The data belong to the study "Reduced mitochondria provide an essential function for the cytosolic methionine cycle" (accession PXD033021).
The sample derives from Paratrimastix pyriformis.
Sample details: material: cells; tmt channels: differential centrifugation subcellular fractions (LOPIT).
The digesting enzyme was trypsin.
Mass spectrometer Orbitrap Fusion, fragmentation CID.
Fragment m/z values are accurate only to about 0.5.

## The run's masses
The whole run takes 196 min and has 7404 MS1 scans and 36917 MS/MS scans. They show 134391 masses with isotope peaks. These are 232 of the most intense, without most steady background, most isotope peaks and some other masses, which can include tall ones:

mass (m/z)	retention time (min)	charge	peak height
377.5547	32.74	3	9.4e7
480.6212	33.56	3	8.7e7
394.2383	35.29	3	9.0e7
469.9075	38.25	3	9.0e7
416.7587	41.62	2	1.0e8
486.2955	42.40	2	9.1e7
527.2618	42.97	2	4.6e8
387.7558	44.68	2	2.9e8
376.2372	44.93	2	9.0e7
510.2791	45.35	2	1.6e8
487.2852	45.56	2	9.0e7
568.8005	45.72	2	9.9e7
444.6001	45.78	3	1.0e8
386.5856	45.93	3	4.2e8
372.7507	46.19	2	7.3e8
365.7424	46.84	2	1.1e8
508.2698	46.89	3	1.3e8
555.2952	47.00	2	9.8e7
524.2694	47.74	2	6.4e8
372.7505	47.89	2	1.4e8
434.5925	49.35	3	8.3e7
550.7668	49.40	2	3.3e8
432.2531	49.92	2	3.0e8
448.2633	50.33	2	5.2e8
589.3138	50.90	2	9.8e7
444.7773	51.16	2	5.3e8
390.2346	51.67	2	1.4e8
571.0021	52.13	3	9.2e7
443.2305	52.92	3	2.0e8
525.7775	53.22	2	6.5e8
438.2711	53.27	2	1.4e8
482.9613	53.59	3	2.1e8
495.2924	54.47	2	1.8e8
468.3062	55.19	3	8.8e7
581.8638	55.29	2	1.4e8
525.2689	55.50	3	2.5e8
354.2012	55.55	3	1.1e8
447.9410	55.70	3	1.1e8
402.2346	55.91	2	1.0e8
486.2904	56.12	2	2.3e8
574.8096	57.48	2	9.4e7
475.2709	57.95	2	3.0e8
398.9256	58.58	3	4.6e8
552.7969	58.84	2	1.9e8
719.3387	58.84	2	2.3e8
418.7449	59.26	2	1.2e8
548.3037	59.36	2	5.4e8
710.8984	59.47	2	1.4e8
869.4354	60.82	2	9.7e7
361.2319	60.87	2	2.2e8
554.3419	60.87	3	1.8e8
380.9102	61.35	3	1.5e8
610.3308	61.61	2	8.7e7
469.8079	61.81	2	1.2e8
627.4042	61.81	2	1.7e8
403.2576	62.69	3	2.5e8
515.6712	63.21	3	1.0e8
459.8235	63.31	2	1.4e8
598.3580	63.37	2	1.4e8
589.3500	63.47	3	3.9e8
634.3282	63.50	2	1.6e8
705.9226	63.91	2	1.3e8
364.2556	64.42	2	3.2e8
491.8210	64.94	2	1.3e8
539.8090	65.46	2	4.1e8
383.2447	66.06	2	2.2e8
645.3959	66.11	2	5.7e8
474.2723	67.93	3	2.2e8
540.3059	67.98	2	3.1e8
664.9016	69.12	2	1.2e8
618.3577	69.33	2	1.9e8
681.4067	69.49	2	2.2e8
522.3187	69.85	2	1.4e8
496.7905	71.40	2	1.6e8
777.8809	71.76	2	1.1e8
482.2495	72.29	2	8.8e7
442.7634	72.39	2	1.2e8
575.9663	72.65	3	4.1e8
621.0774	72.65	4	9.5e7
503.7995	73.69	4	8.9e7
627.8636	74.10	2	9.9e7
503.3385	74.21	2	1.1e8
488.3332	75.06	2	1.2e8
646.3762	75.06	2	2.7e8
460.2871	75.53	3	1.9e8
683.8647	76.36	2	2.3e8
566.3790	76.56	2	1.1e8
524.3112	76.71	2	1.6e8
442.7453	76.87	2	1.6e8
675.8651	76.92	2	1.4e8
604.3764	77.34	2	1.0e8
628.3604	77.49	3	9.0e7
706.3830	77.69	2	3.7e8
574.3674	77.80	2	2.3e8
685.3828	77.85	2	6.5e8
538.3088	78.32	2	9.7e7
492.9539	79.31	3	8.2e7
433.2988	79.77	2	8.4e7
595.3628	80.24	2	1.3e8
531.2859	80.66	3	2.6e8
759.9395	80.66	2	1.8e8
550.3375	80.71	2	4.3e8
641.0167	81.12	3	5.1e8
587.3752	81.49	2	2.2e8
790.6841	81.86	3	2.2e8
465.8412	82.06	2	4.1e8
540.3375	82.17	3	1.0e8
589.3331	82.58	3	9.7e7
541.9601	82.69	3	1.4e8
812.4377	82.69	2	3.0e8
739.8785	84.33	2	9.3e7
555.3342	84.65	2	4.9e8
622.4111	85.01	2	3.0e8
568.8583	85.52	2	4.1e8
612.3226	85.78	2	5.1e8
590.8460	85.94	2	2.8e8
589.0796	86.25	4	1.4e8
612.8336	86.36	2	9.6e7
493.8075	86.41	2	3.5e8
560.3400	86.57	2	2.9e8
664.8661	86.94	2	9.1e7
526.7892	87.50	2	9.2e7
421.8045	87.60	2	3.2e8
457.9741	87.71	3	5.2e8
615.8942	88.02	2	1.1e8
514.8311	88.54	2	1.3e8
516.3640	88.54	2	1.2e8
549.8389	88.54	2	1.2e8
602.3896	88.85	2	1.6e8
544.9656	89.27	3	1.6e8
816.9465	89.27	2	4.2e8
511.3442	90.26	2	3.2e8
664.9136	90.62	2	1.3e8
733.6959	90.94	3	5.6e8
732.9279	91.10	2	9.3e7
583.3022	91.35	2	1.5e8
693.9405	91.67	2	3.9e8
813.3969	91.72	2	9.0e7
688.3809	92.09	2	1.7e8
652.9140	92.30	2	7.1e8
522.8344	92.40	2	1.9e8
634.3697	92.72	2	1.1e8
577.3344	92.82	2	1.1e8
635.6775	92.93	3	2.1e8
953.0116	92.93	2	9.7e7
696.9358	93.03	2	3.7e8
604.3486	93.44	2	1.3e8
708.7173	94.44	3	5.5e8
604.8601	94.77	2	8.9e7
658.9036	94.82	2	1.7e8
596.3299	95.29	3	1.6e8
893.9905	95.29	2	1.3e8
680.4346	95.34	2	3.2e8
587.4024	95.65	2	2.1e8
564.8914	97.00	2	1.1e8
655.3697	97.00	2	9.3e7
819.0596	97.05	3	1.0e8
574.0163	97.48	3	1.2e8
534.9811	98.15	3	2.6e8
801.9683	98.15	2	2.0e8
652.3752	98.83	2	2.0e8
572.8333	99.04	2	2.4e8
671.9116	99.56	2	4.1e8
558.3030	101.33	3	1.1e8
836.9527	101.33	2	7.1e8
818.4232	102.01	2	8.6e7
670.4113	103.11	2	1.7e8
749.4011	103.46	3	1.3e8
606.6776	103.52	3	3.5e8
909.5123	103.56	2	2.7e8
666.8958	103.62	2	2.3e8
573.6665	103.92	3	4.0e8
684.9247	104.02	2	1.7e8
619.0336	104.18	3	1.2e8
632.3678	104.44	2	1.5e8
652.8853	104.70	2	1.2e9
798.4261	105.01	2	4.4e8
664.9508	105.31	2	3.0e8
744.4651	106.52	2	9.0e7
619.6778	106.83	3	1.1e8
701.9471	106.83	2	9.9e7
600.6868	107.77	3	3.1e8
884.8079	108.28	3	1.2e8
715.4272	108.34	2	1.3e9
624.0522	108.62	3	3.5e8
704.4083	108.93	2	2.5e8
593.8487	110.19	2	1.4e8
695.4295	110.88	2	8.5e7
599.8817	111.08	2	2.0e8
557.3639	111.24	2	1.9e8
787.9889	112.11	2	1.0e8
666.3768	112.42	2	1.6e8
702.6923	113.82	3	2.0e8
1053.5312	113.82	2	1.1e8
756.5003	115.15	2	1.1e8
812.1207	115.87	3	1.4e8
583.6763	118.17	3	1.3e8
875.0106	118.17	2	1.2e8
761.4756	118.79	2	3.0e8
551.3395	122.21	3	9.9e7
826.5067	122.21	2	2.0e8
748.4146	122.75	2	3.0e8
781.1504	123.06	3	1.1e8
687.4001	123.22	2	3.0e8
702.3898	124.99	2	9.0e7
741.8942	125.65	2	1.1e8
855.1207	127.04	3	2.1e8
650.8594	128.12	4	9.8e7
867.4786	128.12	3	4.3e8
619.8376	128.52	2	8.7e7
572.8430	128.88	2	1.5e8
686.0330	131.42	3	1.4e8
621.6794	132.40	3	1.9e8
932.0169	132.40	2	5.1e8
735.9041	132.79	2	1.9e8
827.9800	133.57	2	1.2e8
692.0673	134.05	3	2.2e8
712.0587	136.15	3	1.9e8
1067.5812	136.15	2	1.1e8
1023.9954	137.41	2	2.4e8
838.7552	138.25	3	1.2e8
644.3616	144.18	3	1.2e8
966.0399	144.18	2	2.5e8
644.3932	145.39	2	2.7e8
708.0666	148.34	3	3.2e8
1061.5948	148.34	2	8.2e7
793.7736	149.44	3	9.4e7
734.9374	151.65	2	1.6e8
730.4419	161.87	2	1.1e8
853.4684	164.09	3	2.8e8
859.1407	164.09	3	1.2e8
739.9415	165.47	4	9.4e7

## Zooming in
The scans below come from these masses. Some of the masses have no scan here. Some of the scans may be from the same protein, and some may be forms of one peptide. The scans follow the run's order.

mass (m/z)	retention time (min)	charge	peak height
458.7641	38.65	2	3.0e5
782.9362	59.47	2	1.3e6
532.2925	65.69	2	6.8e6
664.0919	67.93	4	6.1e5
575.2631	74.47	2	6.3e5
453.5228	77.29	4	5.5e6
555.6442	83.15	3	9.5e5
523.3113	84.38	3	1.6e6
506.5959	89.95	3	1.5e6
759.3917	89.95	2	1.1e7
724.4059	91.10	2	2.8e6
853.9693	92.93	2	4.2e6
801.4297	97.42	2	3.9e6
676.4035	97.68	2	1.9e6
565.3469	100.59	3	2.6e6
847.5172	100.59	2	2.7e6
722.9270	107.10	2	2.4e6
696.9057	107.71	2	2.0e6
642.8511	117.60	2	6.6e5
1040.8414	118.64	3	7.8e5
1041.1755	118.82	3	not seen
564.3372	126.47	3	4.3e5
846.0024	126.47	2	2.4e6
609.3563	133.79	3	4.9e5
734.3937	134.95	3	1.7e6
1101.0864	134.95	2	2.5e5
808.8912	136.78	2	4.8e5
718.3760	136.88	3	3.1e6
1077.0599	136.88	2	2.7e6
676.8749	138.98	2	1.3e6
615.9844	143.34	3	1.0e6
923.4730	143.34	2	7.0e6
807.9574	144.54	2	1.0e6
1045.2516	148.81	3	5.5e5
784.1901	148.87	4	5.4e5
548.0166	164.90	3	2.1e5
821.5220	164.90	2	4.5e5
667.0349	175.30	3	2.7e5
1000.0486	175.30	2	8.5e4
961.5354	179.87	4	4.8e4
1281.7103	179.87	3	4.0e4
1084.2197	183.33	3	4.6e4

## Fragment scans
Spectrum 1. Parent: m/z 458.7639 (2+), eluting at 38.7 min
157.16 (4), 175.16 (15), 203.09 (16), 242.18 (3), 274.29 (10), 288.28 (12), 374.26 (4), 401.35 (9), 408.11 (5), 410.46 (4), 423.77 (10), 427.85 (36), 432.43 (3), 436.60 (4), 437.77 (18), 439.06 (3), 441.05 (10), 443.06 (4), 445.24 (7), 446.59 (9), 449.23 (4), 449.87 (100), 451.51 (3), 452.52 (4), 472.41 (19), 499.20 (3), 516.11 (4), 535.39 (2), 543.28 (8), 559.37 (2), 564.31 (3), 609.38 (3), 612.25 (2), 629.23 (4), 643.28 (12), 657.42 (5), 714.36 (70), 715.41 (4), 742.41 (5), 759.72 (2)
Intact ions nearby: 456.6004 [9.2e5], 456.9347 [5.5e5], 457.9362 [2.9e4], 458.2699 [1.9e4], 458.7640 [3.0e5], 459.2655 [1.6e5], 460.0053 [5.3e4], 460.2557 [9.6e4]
Suggested sequence: TTGNAAILR
Assignment confidence: confident
Source protein: leucine--tRNA ligase (PAPYR_1880, A0ABQ8URH5)
Peaks accounted for:
157.16: y1-18
175.16: y1 or a2
203.09: b2
242.18: b3-18
288.28: y2
374.26: b4
401.35: y3
445.24: b5
449.87: precursor-18^2
472.41: y4
499.20: b6-17
543.28: y5
612.25: b7-17
629.23: b7
657.42: y6
714.36: y7
715.41: y7 isotope
742.41: b8

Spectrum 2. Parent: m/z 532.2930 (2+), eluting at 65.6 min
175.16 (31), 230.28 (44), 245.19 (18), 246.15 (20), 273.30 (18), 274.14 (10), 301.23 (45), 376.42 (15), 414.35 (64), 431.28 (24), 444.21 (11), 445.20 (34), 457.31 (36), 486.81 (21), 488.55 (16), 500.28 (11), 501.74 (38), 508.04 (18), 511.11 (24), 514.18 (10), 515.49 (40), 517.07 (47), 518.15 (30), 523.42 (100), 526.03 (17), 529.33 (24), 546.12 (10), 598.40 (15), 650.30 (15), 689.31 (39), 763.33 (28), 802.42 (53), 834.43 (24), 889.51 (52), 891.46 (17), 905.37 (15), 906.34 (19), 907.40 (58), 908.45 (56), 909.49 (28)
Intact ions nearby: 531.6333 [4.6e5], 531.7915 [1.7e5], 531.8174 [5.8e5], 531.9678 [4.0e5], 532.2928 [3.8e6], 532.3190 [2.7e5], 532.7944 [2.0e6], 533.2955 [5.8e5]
Suggested sequence: [TMT6plex]-ALDC[Carbamidomethyl]LSR
Assignment confidence: probable
Source protein: leucine--tRNA ligase (PAPYR_1880, A0ABQ8URH5)
Peaks accounted for:
175.16: y1
245.19: y2-17
273.30: a1
301.23: b1
414.35: b2
523.42: precursor-18^2
529.33: b3
650.30: y5
689.31: b4
763.33: y6
802.42: b5
889.51: b6

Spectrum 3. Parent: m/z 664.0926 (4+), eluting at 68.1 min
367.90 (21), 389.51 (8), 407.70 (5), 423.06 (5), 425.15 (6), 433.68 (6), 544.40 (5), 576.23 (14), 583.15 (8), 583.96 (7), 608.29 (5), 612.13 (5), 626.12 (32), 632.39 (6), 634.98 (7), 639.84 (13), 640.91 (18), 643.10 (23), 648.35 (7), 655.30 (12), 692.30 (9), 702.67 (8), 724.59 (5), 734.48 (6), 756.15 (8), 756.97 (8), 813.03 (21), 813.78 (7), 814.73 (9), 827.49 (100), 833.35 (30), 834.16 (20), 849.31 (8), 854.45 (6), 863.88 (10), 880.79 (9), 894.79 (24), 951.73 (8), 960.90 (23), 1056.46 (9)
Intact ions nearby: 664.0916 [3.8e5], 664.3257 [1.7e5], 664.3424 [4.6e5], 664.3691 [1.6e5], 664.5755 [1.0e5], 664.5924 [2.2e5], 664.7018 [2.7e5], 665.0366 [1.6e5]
Suggested sequence: [TMT6plex]-GGFSRPPPPQPYGGYPPERPDR
Assignment confidence: confident
Source protein: RRM domain-containing protein (PAPYR_634, A0ABQ8UU42)
Peaks accounted for:
367.90: b5^2
576.23: y15^3
626.12: b10^2
640.91: y17^3
655.30: y5-17
702.67: y12^2
734.48: b5
756.15: b12^2
813.03: b14^2
814.73: y14^2
827.49: b21^3
854.45: y15-18^2
863.88: y15^2
894.79: b15^2
960.90: y17^2
1056.46: b18^2

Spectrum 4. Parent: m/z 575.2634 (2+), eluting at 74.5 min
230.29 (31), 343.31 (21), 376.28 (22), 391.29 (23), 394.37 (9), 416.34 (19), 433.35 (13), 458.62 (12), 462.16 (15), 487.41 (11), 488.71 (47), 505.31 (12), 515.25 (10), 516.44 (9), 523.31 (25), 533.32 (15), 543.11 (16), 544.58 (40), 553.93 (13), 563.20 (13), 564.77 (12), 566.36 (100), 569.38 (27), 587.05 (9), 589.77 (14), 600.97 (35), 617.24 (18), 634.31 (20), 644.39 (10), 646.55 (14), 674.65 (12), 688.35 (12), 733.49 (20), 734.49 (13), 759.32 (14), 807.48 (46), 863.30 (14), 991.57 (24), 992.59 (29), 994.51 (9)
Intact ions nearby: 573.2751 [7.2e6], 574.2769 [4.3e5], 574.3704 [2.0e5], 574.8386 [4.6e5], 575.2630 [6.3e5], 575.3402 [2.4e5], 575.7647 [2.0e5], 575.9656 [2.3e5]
Suggested sequence: [Acetyl]-MLDNTAASER
Assignment confidence: confident
Source protein: Uncharacterized protein (PAPYR_8117, A0ABQ8UGT9)
Peaks accounted for:
391.29: y3
462.16: y4
488.71: y9^2
515.25: y5-18
533.32: y5
566.36: precursor-18^2
617.24: b5
634.31: y6
688.35: b6
759.32: b7
863.30: y8

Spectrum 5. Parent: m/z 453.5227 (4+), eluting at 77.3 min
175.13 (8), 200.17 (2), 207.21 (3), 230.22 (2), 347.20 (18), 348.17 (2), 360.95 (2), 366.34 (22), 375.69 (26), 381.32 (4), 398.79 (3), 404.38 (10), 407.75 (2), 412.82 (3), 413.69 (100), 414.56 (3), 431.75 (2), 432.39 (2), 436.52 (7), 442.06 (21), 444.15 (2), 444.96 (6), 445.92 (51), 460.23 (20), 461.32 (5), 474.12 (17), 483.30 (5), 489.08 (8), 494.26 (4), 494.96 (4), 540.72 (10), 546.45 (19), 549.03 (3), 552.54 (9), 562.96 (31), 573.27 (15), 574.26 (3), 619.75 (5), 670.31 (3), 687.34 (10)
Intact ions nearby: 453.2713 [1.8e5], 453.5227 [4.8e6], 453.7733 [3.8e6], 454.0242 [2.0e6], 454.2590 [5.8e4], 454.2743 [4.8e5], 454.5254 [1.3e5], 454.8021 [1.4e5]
Suggested sequence: [TMT6plex]-VFGK[TMT6plex]PHNLLGDR
Assignment confidence: confident
Source protein: leucine--tRNA ligase (PAPYR_1880, A0ABQ8URH5)
Peaks accounted for:
175.13: y1
347.20: y3
375.69: b6^3
412.82: y7^2
413.69: b7^3
445.92: b4^2 or y10^3
460.23: y4
546.45: b11^3
562.96: b6^2
573.27: y5
574.26: y5 isotope
670.31: y6-17
687.34: y6

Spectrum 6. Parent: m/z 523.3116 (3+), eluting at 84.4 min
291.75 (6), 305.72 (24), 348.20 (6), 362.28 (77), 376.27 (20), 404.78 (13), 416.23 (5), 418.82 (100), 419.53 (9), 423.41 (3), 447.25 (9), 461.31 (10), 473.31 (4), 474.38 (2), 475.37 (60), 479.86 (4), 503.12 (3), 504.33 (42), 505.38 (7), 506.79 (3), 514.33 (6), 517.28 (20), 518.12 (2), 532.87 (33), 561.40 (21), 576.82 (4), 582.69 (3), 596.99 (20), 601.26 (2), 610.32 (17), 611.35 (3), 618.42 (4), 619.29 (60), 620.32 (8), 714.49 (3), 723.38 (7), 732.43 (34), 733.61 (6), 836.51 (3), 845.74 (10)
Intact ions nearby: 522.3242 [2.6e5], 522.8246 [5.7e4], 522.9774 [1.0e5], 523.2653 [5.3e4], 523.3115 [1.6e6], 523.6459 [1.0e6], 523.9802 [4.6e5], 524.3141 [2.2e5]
Suggested sequence: [TMT6plex]-AN[Deamidated]GHLLIDGAK[TMT6plex]
Assignment confidence: confident
Source protein: leucine--tRNA ligase (PAPYR_1880, A0ABQ8URH5)
Peaks accounted for:
305.72: b4^2
362.28: b5^2
376.27: y1
416.23: b2
418.82: b6^2
447.25: y2
473.31: b3
475.37: b7^2
479.86: y7^2
504.33: y3
505.38: y3 isotope
517.28: precursor-18^3
532.87: b8^2
561.40: b9^2
576.82: y9^2
596.99: b10^2
601.26: y4-18
610.32: b4
611.35: b4 isotope
619.29: y4
620.32: y4 isotope
723.38: b5
732.43: y5
733.61: y5 isotope
836.51: b6

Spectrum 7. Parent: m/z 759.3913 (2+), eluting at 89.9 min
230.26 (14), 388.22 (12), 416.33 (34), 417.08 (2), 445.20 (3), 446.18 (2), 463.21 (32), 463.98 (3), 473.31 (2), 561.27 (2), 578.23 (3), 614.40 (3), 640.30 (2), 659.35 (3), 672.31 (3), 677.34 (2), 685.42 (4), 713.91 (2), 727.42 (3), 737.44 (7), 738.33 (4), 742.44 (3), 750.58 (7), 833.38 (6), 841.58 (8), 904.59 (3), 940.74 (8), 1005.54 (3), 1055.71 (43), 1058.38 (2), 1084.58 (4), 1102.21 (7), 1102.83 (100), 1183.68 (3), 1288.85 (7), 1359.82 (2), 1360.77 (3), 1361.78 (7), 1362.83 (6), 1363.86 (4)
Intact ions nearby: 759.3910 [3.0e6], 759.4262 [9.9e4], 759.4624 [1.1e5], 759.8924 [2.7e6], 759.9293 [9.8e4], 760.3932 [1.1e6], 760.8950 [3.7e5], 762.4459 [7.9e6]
Suggested sequence: [TMT6plex]-WPTAGVVDQC[Carbamidomethyl]R
Assignment confidence: confident
Source protein: leucine--tRNA ligase (PAPYR_1880, A0ABQ8URH5)
Peaks accounted for:
388.22: a1
416.33: b1
445.20: y3-18
463.21: y3
561.27: y4-17
578.23: y4
614.40: b3
659.35: y5-18
677.34: y5
685.42: b4
742.44: b5
750.58: precursor-18^2
833.38: y7
841.58: b6
904.59: y8
940.74: b7
1005.54: y9
1055.71: b8
1084.58: y10-18
1102.83: y10
1183.68: b9

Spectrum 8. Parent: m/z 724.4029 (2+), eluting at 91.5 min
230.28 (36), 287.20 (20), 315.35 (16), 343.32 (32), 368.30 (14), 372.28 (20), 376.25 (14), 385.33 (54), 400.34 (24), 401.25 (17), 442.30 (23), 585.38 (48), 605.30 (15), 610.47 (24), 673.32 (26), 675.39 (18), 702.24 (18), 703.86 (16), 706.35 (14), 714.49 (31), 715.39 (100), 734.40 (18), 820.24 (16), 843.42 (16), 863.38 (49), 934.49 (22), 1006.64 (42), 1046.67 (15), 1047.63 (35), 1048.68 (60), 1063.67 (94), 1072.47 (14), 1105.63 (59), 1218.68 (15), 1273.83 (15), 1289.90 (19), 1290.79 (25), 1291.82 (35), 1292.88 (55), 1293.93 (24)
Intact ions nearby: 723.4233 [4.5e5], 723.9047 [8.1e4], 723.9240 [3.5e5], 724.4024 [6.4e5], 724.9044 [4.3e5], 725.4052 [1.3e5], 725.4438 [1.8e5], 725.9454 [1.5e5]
Suggested sequence: [TMT6plex]-IVYEEAEPLR
Assignment confidence: confident
Source protein: Cell cycle checkpoint control protein RAD9A (PAPYR_4440, A0ABQ8UKD4)
Peaks accounted for:
315.35: a1
343.32: b1
368.30: y3-17
385.33: y3
442.30: b2
585.38: y5
605.30: b3
706.35: a4
714.49: y6
715.39: precursor-18^2
734.40: b4
843.42: y7
863.38: b5
934.49: b6
1006.64: y8
1063.67: b7
1105.63: y9
1273.83: b9

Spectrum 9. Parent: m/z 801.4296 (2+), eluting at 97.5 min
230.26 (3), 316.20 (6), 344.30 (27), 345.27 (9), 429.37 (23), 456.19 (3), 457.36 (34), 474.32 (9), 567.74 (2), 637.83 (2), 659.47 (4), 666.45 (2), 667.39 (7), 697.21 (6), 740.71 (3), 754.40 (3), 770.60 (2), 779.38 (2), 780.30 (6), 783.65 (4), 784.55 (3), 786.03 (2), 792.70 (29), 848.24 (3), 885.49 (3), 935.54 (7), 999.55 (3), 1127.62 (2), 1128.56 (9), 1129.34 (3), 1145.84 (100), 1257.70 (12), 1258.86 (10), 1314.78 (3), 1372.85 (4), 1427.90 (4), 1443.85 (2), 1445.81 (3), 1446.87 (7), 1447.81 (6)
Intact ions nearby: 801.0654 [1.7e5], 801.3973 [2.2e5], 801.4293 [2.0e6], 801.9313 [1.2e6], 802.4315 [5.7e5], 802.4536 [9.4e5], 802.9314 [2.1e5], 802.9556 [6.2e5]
Suggested sequence: [TMT6plex]-NIPLSMNEEGIR
Assignment confidence: confident
Source protein: RRM domain-containing protein (PAPYR_634, A0ABQ8UU42)
Peaks accounted for:
316.20: a1
344.30: b1
429.37: a2
456.19: y4-18
457.36: b2
474.32: y4
667.39: b4
754.40: b5
792.70: precursor-18^2
885.49: b6
935.54: y8
999.55: b7
1127.62: y10-18
1128.56: b8
1145.84: y10
1257.70: b9
1314.78: b10
1427.90: b11

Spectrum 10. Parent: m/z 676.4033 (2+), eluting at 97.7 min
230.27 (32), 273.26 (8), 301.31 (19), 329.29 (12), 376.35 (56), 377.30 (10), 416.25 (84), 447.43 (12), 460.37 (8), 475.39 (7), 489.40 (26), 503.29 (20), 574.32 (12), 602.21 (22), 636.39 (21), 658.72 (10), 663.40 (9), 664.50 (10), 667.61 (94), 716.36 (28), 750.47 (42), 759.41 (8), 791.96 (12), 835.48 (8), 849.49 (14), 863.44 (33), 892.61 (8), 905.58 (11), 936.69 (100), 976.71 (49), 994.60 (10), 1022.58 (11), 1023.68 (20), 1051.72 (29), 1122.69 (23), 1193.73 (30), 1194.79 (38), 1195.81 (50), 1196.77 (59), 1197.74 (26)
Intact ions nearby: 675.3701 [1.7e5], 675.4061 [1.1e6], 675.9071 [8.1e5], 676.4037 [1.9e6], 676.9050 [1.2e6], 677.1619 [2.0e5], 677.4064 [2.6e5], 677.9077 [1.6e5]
Suggested sequence: [TMT6plex]-ADSVNFLK[TMT6plex]
Assignment confidence: confident
Source protein: DENN (AEX-3) domain (PAPYR_1368, A0ABQ8UUY3)
Peaks accounted for:
273.26: a1
301.31: b1
376.35: y1
377.30: y1 isotope
416.25: b2
475.39: a3
489.40: y2
503.29: b3
574.32: a4
602.21: b4
636.39: y3
667.61: precursor-18^2
716.36: b5
750.47: y4
835.48: a6
849.49: y5
863.44: b6
936.69: y6
976.71: b7
1051.72: y7

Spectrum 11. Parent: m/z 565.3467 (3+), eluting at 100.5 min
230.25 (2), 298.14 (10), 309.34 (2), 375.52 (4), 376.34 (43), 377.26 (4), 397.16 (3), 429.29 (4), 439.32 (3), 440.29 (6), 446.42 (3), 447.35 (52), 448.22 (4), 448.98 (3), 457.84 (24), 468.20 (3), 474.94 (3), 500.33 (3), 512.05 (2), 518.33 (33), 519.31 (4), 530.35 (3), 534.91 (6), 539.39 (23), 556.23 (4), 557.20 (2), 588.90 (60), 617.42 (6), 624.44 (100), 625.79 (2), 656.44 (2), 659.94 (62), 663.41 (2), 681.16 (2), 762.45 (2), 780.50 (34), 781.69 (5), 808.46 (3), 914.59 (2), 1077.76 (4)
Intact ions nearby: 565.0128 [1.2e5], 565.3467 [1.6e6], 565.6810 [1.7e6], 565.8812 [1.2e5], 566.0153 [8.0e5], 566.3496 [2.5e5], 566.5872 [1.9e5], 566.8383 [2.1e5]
Suggested sequence: [TMT6plex]-PLPGSVPAEVAAK[TMT6plex]
Assignment confidence: confident
Source protein: leucine--tRNA ligase (PAPYR_1880, A0ABQ8URH5)
Peaks accounted for:
298.14: b4^2
376.34: y1
377.26: y1 isotope
429.29: y2-18
439.32: b7^2
440.29: b2
447.35: y2
448.22: y2 isotope
457.84: y7^2
474.94: b8^2
500.33: y3-18
518.33: y3
530.35: b9-18^2
539.39: b9^2
588.90: b10^2
617.42: y4
624.44: b11^2
659.94: b12^2
780.50: b6
781.69: b6 isotope
914.59: y7
1077.76: b9

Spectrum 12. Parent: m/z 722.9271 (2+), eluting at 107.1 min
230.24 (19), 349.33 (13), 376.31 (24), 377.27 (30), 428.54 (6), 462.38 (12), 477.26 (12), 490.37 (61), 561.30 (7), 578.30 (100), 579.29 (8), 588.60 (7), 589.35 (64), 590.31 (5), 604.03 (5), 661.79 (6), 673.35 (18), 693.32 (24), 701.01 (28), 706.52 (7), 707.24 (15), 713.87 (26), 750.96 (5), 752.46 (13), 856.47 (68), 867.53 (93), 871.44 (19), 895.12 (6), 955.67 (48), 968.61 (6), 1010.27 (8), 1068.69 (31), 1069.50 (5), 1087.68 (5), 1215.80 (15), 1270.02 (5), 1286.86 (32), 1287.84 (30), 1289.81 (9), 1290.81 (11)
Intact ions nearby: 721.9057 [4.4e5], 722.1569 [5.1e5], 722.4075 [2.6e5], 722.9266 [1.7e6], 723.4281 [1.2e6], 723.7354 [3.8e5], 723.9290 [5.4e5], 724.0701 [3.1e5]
Suggested sequence: [TMT6plex]-FLVYDTTK[TMT6plex]
Assignment confidence: confident
Source protein: Dipeptidyl peptidase IV (CD26) (PAPYR_7888, A0ABQ8UBU6)
Peaks accounted for:
349.33: a1
376.31: y1
377.27: b1
462.38: a2
477.26: y2
490.37: b2
578.30: y3
579.29: y3 isotope
589.35: b3
590.31: b3 isotope
693.32: y4
713.87: precursor-18^2
752.46: b4
856.47: y5
867.53: b5
955.67: y6
968.61: b6
1068.69: y7

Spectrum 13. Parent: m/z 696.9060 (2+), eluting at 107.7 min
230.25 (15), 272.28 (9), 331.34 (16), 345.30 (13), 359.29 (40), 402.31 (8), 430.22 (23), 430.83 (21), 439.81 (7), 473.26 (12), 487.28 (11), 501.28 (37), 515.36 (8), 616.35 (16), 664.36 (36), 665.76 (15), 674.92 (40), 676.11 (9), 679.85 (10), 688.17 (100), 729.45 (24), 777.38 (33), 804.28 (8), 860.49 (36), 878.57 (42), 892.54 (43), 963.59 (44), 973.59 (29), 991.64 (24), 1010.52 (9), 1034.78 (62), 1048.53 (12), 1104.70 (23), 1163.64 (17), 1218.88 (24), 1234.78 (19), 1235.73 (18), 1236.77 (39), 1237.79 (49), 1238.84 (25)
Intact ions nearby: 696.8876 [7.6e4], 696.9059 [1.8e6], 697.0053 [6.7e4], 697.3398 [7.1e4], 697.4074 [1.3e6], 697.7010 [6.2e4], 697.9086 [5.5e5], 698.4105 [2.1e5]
Suggested sequence: [TMT6plex]-EAAYLTILNR
Assignment confidence: confident
Source protein: F-box domain-containing protein (PAPYR_6059, A0ABQ8UL77)
Peaks accounted for:
331.34: a1
359.29: b1
430.22: b2
439.81: b6^2
473.26: a3 or y8-18^2
501.28: b3
515.36: y4
616.35: y5
664.36: b4
688.17: precursor-18^2
729.45: y6
777.38: b5
860.49: b6-18
878.57: b6
892.54: y7
963.59: y8
973.59: b7-18
991.64: b7
1034.78: y9
1104.70: b8

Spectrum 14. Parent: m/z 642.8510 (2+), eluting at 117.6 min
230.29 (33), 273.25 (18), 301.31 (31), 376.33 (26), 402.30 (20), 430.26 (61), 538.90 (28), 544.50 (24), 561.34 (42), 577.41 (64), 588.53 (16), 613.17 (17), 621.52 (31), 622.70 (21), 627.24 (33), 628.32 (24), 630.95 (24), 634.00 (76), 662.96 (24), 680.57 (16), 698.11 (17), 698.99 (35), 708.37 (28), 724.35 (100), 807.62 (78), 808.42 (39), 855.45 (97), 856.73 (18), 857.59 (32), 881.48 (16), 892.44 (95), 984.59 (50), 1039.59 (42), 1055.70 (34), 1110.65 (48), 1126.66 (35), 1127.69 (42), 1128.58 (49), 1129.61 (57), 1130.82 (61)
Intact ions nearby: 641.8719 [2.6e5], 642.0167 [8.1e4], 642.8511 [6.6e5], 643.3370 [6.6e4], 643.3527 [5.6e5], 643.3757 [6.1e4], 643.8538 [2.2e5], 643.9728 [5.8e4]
Suggested sequence: [TMT6plex]-AEFFPAFAR
Assignment confidence: confident
Source protein: protein-serine/threonine phosphatase (PAPYR_7188, A0ABQ8UDQ0)
Peaks accounted for:
273.25: a1
301.31: b1
376.33: y3-17
402.30: a2
430.26: b2
561.34: y5
577.41: b3
634.00: precursor-18^2
708.37: y6
724.35: b4
855.45: y7
892.44: b6
984.59: y8
1039.59: b7
1110.65: b8

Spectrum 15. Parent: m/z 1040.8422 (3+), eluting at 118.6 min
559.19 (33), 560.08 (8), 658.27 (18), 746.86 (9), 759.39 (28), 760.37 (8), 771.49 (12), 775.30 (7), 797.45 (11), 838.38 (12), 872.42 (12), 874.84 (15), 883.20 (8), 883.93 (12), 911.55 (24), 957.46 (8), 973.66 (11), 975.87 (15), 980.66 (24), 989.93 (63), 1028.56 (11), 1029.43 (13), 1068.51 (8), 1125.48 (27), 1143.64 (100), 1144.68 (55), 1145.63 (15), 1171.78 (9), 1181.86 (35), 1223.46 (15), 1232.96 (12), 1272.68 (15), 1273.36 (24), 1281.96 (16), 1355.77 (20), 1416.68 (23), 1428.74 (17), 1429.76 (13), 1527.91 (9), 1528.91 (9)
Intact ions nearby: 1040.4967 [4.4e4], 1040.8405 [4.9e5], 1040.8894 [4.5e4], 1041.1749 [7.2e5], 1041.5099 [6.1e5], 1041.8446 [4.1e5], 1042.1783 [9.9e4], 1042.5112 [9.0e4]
Suggested sequence: [TMT6plex]-GQNEIWADPDHTVEQEGLLTVGPDDR
Assignment confidence: confident
Source protein: DENN (AEX-3) domain (PAPYR_1368, A0ABQ8UUY3)
Peaks accounted for:
559.19: y5
560.08: y5 isotope
658.27: y6 or b4
746.86: b11^2
759.39: y7
760.37: y7 isotope
771.49: b5
797.45: b12^2
872.42: y8
883.93: y16^2
911.55: b14^2
957.46: b6
975.87: b15^2
980.66: y18-18^2
989.93: y18^2
1028.56: b7
1068.51: b17^2
1125.48: b8-18 or b18^2
1143.64: b8
1144.68: b8 isotope
1171.78: y11
1181.86: b19^2
1272.68: b21-18^2
1281.96: b21^2
1355.77: b10
1416.68: b24^2
1428.74: y13
1429.76: y13 isotope
1527.91: y14
1528.91: y14 isotope

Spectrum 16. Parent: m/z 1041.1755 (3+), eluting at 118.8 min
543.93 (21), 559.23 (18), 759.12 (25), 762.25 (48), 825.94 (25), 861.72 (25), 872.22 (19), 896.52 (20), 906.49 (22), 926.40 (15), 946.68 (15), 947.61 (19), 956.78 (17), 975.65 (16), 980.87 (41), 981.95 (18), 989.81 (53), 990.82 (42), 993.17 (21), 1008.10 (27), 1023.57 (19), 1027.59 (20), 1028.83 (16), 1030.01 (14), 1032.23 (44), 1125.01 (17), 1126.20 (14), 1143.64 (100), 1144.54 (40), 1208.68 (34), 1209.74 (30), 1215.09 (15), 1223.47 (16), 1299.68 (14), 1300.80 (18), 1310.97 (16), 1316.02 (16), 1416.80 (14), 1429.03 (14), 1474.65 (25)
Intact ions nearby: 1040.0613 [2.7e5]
Suggested sequence: [TMT6plex]-GQNEIWADPDHTVEQEGLLTVGPDDR as its M+1 isotope
Assignment confidence: probable
Source protein: DENN (AEX-3) domain (PAPYR_1368, A0ABQ8UUY3)
Peaks accounted for:
559.23: y5
759.12: y7
872.22: y8
975.65: b15^2
989.81: y18^2
1125.01: b18^2
1143.64: b8
1144.54: b8 isotope
1299.68: y12
1474.65: b11-18

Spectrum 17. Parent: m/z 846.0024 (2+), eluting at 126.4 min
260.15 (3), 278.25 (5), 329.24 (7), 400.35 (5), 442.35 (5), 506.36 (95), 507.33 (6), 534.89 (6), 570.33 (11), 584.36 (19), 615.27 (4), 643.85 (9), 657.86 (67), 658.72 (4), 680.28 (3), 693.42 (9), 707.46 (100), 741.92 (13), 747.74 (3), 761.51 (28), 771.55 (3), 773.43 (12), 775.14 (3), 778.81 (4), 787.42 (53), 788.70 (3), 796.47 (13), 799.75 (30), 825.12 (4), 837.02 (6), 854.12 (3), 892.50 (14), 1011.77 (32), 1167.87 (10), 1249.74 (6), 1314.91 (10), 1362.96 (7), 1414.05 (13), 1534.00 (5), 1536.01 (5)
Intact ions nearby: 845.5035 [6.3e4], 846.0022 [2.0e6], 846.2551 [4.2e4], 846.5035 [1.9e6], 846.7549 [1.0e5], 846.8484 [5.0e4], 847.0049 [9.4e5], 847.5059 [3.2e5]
Suggested sequence: [TMT6plex]-VLK[TMT6plex]PDGVFVC[Carbamidomethyl]V
Assignment confidence: confident
Source protein: Methyltransferase type 11 domain-containing protein (PAPYR_6439, A0ABQ8UF84)
Peaks accounted for:
260.15: y2-18
278.25: y2
329.24: b1
442.35: b2
506.36: y4-18
534.89: b6^2
584.36: b7^2
657.86: b8^2
707.46: b9^2
771.55: a3
787.42: b10^2
799.75: b3
837.02: precursor-18^2
892.50: y8
1011.77: b5
1167.87: b7
1249.74: y9
1314.91: b8
1362.96: y10
1414.05: b9

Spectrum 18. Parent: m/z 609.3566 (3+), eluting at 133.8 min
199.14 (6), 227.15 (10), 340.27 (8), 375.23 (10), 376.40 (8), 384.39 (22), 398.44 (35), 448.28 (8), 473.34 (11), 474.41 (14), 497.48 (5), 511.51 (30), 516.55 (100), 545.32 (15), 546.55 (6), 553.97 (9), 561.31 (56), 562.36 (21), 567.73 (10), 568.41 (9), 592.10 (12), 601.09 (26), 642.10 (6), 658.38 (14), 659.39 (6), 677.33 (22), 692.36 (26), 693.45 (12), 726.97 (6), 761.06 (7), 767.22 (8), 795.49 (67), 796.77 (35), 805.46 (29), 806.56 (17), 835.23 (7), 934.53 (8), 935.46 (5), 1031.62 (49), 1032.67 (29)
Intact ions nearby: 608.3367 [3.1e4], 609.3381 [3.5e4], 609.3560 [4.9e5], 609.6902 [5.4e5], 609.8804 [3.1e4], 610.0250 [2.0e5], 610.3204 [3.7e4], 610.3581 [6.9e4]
Suggested sequence: [TMT6plex]-FALPHPELFAVSLR
Assignment confidence: confident
Source protein: DENN (AEX-3) domain (PAPYR_1368, A0ABQ8UUY3)
Peaks accounted for:
375.23: y3
398.44: b5^2
448.28: b2
474.41: y4
511.51: b7^2
516.55: y9^2
545.32: y5
561.31: b3
562.36: b3 isotope
567.73: b8^2
658.38: b4
659.39: b4 isotope
677.33: b10^2
692.36: y6
693.45: y6 isotope
761.06: b12-18^2
795.49: b5
805.46: y7
806.56: y7 isotope
934.53: y8
935.46: y8 isotope
1031.62: y9
1032.67: y9 isotope

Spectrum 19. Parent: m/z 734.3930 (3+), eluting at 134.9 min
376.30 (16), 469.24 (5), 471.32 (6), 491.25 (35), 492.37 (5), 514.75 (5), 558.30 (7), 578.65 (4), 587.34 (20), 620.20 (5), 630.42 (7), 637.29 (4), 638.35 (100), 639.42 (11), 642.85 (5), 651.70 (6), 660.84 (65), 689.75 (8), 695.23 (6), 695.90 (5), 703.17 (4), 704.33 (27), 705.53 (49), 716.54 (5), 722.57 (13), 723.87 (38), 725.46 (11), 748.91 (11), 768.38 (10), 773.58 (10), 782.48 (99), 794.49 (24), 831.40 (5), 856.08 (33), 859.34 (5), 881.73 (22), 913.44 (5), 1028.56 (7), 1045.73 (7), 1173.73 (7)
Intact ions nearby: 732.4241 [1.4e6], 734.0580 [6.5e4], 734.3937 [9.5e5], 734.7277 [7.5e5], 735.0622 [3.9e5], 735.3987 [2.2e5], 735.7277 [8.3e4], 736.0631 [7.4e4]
Suggested sequence: [TMT6plex]-QLSFPDQQFSGVFDK[TMT6plex]
Assignment confidence: confident
Source protein: Methyltransferase type 11 domain-containing protein (PAPYR_6439, A0ABQ8UF84)
Peaks accounted for:
376.30: y1
471.32: b2
491.25: y2
492.37: y2 isotope
558.30: b3
587.34: b8^2
638.35: y3
639.42: y3 isotope
642.85: y9^2
660.84: b9^2
704.33: b10^2
705.53: b4
723.87: b11-18^2
748.91: y11^2
773.58: b12-18^2
782.48: b12^2
794.49: y5
856.08: b13^2
881.73: y6
1028.56: y7
1045.73: b7
1173.73: b8

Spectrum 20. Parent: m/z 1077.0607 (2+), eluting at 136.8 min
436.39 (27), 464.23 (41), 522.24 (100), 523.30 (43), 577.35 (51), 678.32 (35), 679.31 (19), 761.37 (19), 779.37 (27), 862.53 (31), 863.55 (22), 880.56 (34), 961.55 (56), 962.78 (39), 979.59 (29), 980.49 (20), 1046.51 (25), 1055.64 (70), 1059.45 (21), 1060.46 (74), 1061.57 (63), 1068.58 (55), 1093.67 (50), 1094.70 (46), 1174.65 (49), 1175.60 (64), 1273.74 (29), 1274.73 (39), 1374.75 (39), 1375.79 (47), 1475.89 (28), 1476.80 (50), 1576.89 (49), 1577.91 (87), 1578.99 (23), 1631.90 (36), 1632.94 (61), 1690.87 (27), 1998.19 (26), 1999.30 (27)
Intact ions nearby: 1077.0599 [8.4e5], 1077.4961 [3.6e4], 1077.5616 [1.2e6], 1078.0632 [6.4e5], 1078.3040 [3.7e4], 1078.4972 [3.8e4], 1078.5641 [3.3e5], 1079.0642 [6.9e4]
Suggested sequence: [TMT6plex]-SFITTTVNPYYDSFIR
Assignment confidence: confident
Source protein: leucine--tRNA ligase (PAPYR_1880, A0ABQ8URH5)
Peaks accounted for:
436.39: a2
464.23: b2
522.24: y4
523.30: y4 isotope
577.35: b3
678.32: b4
679.31: b4 isotope
761.37: b5-18
779.37: b5
862.53: b6-18
863.55: b6-18 isotope
880.56: b6
961.55: b7-18
979.59: b7
980.49: b7 isotope
1060.46: y8
1061.57: y8 isotope
1093.67: b8
1174.65: y9
1273.74: y10
1374.75: y11
1475.89: y12
1576.89: y13
1631.90: b12
1690.87: a13

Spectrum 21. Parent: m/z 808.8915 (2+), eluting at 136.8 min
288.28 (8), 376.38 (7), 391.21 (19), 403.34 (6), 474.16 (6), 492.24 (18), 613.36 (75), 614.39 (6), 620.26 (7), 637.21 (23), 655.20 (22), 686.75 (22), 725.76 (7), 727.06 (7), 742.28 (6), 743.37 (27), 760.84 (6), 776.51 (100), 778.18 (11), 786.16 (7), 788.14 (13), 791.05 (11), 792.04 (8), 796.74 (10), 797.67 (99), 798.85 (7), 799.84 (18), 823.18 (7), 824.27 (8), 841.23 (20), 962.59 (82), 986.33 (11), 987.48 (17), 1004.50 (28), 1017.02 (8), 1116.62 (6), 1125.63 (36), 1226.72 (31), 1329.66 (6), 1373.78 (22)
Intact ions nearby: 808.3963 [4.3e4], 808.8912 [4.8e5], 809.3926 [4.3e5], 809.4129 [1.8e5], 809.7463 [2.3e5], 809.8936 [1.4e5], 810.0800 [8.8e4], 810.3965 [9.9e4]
Suggested sequence: NEFTYWYPLDLR
Assignment confidence: confident
Source protein: leucine--tRNA ligase (PAPYR_1880, A0ABQ8URH5)
Peaks accounted for:
288.28: y2
391.21: b3
403.34: y3
474.16: b4-18
492.24: b4
613.36: y5
614.39: y5 isotope
637.21: b5-18
655.20: b5
776.51: y6
799.84: precursor-18^2
962.59: y7
986.33: b7-18
987.48: b7-17
1004.50: b7
1125.63: y8
1226.72: y9
1329.66: b10
1373.78: y10

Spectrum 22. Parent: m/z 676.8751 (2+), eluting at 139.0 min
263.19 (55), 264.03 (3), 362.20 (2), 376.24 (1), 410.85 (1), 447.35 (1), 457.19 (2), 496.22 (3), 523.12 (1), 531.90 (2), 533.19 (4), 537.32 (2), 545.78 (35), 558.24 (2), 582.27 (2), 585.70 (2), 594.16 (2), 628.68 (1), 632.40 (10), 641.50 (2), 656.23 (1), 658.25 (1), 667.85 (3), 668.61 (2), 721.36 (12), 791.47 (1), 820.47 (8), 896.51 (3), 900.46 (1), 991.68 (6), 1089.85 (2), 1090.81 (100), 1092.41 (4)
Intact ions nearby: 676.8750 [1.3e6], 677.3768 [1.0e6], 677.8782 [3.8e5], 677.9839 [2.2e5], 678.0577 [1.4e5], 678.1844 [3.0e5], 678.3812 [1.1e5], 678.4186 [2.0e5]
Suggested sequence: [TMT6plex]-NTLYVGNVPF
Assignment confidence: confident
Source protein: RRM domain-containing protein (PAPYR_634, A0ABQ8UU42)
Peaks accounted for:
263.19: y2
533.19: y5
558.24: b3
632.40: y6
667.85: precursor-18^2
721.36: b4
820.47: b5
1090.81: b8

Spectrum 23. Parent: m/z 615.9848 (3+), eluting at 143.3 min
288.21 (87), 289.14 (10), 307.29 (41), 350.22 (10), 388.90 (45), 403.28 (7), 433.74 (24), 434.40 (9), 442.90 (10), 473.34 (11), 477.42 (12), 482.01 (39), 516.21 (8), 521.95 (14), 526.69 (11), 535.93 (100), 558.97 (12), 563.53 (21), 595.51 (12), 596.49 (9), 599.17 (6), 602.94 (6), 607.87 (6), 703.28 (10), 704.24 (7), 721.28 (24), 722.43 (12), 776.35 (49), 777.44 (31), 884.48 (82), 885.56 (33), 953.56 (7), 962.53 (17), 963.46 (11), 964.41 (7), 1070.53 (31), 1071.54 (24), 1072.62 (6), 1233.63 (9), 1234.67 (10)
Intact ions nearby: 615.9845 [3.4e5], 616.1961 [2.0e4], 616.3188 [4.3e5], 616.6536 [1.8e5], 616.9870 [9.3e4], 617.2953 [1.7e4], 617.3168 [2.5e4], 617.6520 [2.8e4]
Against scan 21, this peptide measures about 229.16 Da heavier. Shared peaks include that scan's y2, y3, y6 and y7. Shifted by that mass: that scan's b4 to 721.28, b5 to 884.48, b7 to 1233.63.
Suggested sequence: [TMT6plex]-NEFTYWYPLDLR
Assignment confidence: confident
Source protein: leucine--tRNA ligase (PAPYR_1880, A0ABQ8URH5)
Peaks accounted for:
288.21: y2
307.29: y5^2
388.90: y6^2
403.28: y3
442.90: b5^2
473.34: b2
482.01: y7^2
516.21: y4
526.69: b6-18^2
535.93: b6^2
563.53: y8^2
703.28: b4-18
721.28: b4
776.35: y6
777.44: y6 isotope
884.48: b5
885.56: b5 isotope
962.53: y7
963.46: y7 isotope
1070.53: b6
1071.54: b6 isotope
1233.63: b7

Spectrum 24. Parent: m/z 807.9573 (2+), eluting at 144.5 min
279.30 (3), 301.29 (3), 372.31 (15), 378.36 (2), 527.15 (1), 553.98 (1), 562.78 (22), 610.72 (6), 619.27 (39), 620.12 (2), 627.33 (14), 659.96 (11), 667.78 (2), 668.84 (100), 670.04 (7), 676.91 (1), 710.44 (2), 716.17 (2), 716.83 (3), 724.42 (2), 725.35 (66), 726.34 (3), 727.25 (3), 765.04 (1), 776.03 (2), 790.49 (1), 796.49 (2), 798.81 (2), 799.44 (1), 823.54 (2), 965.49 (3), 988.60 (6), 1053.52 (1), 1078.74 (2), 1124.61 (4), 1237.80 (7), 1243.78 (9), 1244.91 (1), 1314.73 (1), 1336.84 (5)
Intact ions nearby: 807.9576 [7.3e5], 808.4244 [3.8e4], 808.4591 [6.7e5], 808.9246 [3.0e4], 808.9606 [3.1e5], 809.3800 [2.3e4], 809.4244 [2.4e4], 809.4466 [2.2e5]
Suggested sequence: [TMT6plex]-AAPGTPTNNALVLF
Assignment confidence: confident
Source protein: leucine--tRNA ligase (PAPYR_1880, A0ABQ8URH5)
Peaks accounted for:
279.30: y2
301.29: b1
372.31: b2
378.36: y3
627.33: b5
988.60: y9
1124.61: b10
1237.80: b11
1243.78: y12
1244.91: y12 isotope
1336.84: b12

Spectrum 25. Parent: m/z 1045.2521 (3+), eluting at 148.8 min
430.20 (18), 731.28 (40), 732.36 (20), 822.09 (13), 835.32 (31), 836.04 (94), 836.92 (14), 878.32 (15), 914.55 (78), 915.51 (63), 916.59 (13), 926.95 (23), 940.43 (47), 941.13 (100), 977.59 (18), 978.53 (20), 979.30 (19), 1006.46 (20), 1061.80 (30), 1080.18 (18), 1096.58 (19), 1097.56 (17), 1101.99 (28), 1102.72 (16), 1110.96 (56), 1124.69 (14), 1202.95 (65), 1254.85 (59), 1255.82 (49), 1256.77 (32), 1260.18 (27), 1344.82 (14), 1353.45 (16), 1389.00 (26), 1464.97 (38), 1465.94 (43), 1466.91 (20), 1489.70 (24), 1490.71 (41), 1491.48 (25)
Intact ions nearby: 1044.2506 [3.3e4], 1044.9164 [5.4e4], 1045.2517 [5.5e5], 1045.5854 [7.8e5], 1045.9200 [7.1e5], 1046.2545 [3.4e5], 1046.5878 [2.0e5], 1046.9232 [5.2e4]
Suggested sequence: [TMT6plex]-EAWDFVFMGK[TMT6plex]PLPGSVPAEVAAK[TMT6plex]
Assignment confidence: probable
Source protein: leucine--tRNA ligase (PAPYR_1880, A0ABQ8URH5)
Peaks accounted for:
430.20: b2
731.28: b4
732.36: b4 isotope
878.32: b5
914.55: y7
940.43: y15^2 or b12^2
977.59: b6
1096.58: a7
1110.96: b16^2
1124.69: b7
1254.85: y11
1255.82: y11 isotope
1260.18: y20^2
1464.97: y13
1465.94: y13 isotope

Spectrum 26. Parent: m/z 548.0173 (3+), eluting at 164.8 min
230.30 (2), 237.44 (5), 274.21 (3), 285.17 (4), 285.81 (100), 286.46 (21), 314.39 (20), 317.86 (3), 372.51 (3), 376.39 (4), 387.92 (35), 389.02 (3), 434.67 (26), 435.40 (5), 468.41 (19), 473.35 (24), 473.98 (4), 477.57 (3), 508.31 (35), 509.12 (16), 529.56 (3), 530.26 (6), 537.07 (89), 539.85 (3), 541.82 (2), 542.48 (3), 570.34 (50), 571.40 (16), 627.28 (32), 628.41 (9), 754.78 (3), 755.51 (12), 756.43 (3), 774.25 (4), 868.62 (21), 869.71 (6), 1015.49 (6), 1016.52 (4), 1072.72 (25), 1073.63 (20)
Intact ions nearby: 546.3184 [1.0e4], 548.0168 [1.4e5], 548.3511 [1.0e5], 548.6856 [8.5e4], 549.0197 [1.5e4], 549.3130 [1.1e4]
Suggested sequence: [TMT6plex]-AIIDLLFGPPK[TMT6plex]
Assignment confidence: confident
Source protein: DENN (AEX-3) domain (PAPYR_1368, A0ABQ8UUY3)
Peaks accounted for:
237.44: y2^2
285.81: y3^2
314.39: y4^2
376.39: y1
387.92: y5^2
434.67: b6^2
473.35: y2
508.31: b7^2
537.07: b8^2
570.34: y3
571.40: y3 isotope
627.28: y4
628.41: y4 isotope
755.51: b5
756.43: b5 isotope
868.62: b6
869.71: b6 isotope
1015.49: b7
1016.52: b7 isotope
1072.72: b8
1073.63: b8 isotope

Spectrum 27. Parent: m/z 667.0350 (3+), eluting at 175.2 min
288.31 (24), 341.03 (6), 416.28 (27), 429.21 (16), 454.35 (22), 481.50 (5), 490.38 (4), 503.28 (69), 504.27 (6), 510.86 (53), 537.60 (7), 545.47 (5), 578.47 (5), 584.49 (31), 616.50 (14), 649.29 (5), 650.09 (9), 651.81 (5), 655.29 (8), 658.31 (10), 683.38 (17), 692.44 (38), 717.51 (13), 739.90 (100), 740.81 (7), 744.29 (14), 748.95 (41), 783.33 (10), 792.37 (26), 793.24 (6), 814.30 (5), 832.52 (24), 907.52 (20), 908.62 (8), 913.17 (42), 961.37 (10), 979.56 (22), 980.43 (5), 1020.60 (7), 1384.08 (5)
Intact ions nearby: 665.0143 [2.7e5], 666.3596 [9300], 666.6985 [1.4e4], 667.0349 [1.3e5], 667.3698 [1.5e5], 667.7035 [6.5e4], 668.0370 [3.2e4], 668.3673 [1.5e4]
Suggested sequence: [TMT6plex]-LMAAQYLFDTISQLR
Assignment confidence: confident
Source protein: leucine--tRNA ligase (PAPYR_1880, A0ABQ8URH5)
Peaks accounted for:
288.31: y2
416.28: y3
454.35: b6^2
481.50: y8-18^2
490.38: y8^2
503.28: y4
504.27: y4 isotope
510.86: b7^2
545.47: b3
584.49: b8^2
616.50: y5 or b4
683.38: b10-18^2 or y11-18^2
692.44: y11^2 or b10^2
717.51: y6
739.90: b11-18^2
748.95: b11^2
783.33: b12-18^2
792.37: b12^2
832.52: y7
907.52: b6
908.62: b6 isotope
913.17: b14^2
979.56: y8
980.43: y8 isotope
1020.60: b7

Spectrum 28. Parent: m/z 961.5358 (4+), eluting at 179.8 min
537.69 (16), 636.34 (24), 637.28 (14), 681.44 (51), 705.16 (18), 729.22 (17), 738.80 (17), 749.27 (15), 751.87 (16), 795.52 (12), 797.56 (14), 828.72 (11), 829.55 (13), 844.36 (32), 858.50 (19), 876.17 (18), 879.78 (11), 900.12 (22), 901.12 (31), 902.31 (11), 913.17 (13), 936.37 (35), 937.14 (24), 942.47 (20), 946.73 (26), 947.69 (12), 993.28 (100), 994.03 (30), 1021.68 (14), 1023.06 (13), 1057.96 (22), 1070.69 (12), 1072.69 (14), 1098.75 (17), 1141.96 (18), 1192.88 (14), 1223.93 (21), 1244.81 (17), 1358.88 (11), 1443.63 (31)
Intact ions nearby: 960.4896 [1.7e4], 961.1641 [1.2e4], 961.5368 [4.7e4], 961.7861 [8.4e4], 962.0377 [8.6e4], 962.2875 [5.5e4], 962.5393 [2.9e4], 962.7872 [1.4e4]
Suggested sequence: [TMT6plex]-VIEEDK[TMT6plex]DAVTELALGATGLTNGDLPLLSGAFVR
Assignment confidence: probable
Source protein: DENN (AEX-3) domain (PAPYR_1368, A0ABQ8UUY3)
Peaks accounted for:
636.34: y6
749.27: y7
797.56: b5-18
844.36: b11^2
901.12: b12^2
936.37: b13^2
942.47: y9-17
993.28: b14^2
1021.68: b15^2
1072.69: y10
1098.75: b17-18^2
1192.88: b19^2
1244.81: y12
1358.88: y13 or b8

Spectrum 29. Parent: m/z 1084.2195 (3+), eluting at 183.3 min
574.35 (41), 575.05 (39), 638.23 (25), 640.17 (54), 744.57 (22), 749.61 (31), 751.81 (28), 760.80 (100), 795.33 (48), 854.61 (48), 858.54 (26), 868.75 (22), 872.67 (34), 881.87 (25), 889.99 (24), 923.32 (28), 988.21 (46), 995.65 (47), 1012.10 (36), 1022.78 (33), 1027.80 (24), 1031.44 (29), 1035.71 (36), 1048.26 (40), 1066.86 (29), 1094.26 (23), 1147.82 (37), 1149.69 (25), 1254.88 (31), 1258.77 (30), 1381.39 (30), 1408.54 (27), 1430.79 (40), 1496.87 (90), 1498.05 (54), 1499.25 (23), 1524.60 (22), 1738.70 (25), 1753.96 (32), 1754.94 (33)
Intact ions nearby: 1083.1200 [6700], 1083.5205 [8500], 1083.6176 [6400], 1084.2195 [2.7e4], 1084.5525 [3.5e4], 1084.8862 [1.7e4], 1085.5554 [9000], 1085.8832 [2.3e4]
Suggested sequence: [TMT6plex]-ITWTAMDVMQLSFPDQQFSGVFDK[TMT6plex] as its M+1 isotope
Assignment confidence: possible
Source protein: Methyltransferase type 11 domain-containing protein (PAPYR_6439, A0ABQ8UF84), if the peptide is right
Peaks accounted for:
638.23: y3
868.75: b13-18^2
1147.82: b8
1496.87: y11
1498.05: y11 isotope
1753.96: b13
1754.94: b13 isotope

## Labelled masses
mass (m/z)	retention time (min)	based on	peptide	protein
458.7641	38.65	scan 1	TTGNAAILR	leucine--tRNA ligase (A0ABQ8URH5)
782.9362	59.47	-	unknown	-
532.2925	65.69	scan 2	[TMT6plex]-ALDC[Carbamidomethyl]LSR	leucine--tRNA ligase (A0ABQ8URH5)
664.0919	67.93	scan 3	[TMT6plex]-GGFSRPPPPQPYGGYPPERPDR	RRM domain-containing protein (A0ABQ8UU42)
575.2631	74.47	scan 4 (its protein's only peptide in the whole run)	[Acetyl]-MLDNTAASER	Uncharacterized protein (A0ABQ8UGT9) (rests on one peptide)
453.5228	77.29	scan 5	[TMT6plex]-VFGK[TMT6plex]PHNLLGDR	leucine--tRNA ligase (A0ABQ8URH5)
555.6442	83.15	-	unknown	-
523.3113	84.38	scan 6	[TMT6plex]-AN[Deamidated]GHLLIDGAK[TMT6plex]	leucine--tRNA ligase (A0ABQ8URH5)
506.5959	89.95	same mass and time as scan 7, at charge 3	[TMT6plex]-WPTAGVVDQC[Carbamidomethyl]R	leucine--tRNA ligase (A0ABQ8URH5)
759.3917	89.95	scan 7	[TMT6plex]-WPTAGVVDQC[Carbamidomethyl]R	leucine--tRNA ligase (A0ABQ8URH5)
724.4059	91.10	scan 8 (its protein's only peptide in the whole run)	[TMT6plex]-IVYEEAEPLR	Cell cycle checkpoint control protein RAD9A (A0ABQ8UKD4) (rests on one peptide)
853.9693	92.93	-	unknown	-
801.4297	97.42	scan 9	[TMT6plex]-NIPLSMNEEGIR	RRM domain-containing protein (A0ABQ8UU42)
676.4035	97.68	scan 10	[TMT6plex]-ADSVNFLK[TMT6plex]	DENN (AEX-3) domain (A0ABQ8UUY3)
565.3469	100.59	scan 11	[TMT6plex]-PLPGSVPAEVAAK[TMT6plex]	leucine--tRNA ligase (A0ABQ8URH5)
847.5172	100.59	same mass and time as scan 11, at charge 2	[TMT6plex]-PLPGSVPAEVAAK[TMT6plex]	leucine--tRNA ligase (A0ABQ8URH5)
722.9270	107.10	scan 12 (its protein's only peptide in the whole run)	[TMT6plex]-FLVYDTTK[TMT6plex]	Dipeptidyl peptidase IV (CD26) (A0ABQ8UBU6) (rests on one peptide)
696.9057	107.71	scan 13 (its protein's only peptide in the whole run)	[TMT6plex]-EAAYLTILNR	F-box domain-containing protein (A0ABQ8UL77) (rests on one peptide)
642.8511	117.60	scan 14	[TMT6plex]-AEFFPAFAR	protein-serine/threonine phosphatase (A0ABQ8UDQ0)
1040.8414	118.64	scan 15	[TMT6plex]-GQNEIWADPDHTVEQEGLLTVGPDDR	DENN (AEX-3) domain (A0ABQ8UUY3)
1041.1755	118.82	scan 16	[TMT6plex]-GQNEIWADPDHTVEQEGLLTVGPDDR as its M+1 isotope	DENN (AEX-3) domain (A0ABQ8UUY3)
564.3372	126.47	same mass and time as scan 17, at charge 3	[TMT6plex]-VLK[TMT6plex]PDGVFVC[Carbamidomethyl]V	Methyltransferase type 11 domain-containing protein (A0ABQ8UF84)
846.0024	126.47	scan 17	[TMT6plex]-VLK[TMT6plex]PDGVFVC[Carbamidomethyl]V	Methyltransferase type 11 domain-containing protein (A0ABQ8UF84)
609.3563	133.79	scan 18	[TMT6plex]-FALPHPELFAVSLR	DENN (AEX-3) domain (A0ABQ8UUY3)
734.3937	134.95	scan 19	[TMT6plex]-QLSFPDQQFSGVFDK[TMT6plex]	Methyltransferase type 11 domain-containing protein (A0ABQ8UF84)
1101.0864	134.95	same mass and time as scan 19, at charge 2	[TMT6plex]-QLSFPDQQFSGVFDK[TMT6plex]	Methyltransferase type 11 domain-containing protein (A0ABQ8UF84)
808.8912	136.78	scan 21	NEFTYWYPLDLR	leucine--tRNA ligase (A0ABQ8URH5)
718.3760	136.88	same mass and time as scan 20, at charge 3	[TMT6plex]-SFITTTVNPYYDSFIR	leucine--tRNA ligase (A0ABQ8URH5)
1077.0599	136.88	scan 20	[TMT6plex]-SFITTTVNPYYDSFIR	leucine--tRNA ligase (A0ABQ8URH5)
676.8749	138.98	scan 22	[TMT6plex]-NTLYVGNVPF	RRM domain-containing protein (A0ABQ8UU42)
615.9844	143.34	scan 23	[TMT6plex]-NEFTYWYPLDLR	leucine--tRNA ligase (A0ABQ8URH5)
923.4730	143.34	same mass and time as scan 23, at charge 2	[TMT6plex]-NEFTYWYPLDLR	leucine--tRNA ligase (A0ABQ8URH5)
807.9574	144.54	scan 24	[TMT6plex]-AAPGTPTNNALVLF	leucine--tRNA ligase (A0ABQ8URH5)
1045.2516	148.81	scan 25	[TMT6plex]-EAWDFVFMGK[TMT6plex]PLPGSVPAEVAAK[TMT6plex]	leucine--tRNA ligase (A0ABQ8URH5)
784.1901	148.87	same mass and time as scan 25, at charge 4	[TMT6plex]-EAWDFVFMGK[TMT6plex]PLPGSVPAEVAAK[TMT6plex]	leucine--tRNA ligase (A0ABQ8URH5)
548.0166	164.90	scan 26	[TMT6plex]-AIIDLLFGPPK[TMT6plex]	DENN (AEX-3) domain (A0ABQ8UUY3)
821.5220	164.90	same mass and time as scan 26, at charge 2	[TMT6plex]-AIIDLLFGPPK[TMT6plex]	DENN (AEX-3) domain (A0ABQ8UUY3)
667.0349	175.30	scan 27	[TMT6plex]-LMAAQYLFDTISQLR	leucine--tRNA ligase (A0ABQ8URH5)
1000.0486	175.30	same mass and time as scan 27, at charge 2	[TMT6plex]-LMAAQYLFDTISQLR	leucine--tRNA ligase (A0ABQ8URH5)
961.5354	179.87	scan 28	[TMT6plex]-VIEEDK[TMT6plex]DAVTELALGATGLTNGDLPLLSGAFVR	DENN (AEX-3) domain (A0ABQ8UUY3)
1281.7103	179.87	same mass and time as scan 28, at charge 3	[TMT6plex]-VIEEDK[TMT6plex]DAVTELALGATGLTNGDLPLLSGAFVR	DENN (AEX-3) domain (A0ABQ8UUY3)
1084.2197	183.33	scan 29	[TMT6plex]-ITWTAMDVMQLSFPDQQFSGVFDK[TMT6plex] as its M+1 isotope (uncertain)	Methyltransferase type 11 domain-containing protein (A0ABQ8UF84), if the peptide is right

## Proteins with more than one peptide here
- Scans 1, 2, 5, 6, 7, 11, 20, 21, 23, 24, 25 and 27: 11 peptides of leucine--tRNA ligase (PAPYR_1880, A0ABQ8URH5). These scans cover residues 216-231, 373-384, 577-583, 668-690, 696-707, 740-750, 792-800, 957-982 and 993-1006 of its 1165 residues.
- Scans 3, 9 and 22: 3 peptides of RRM domain-containing protein (PAPYR_634, A0ABQ8UU42). These scans cover residues 209-218, 306-317 and 445-466 of its 666 residues.
- Scans 10, 15, 16, 18, 26 and 28: 5 peptides of DENN (AEX-3) domain (PAPYR_1368, A0ABQ8UUY3). These scans cover residues 303-313, 889-896, 1168-1181, 1183-1208 and 1543-1575 of its 2133 residues.
- Scans 17 and 19: 2 peptides of Methyltransferase type 11 domain-containing protein (PAPYR_6439, A0ABQ8UF84). These scans cover residues 99-113 and 139-149 of its 217 residues. Scan 29 may belong here too.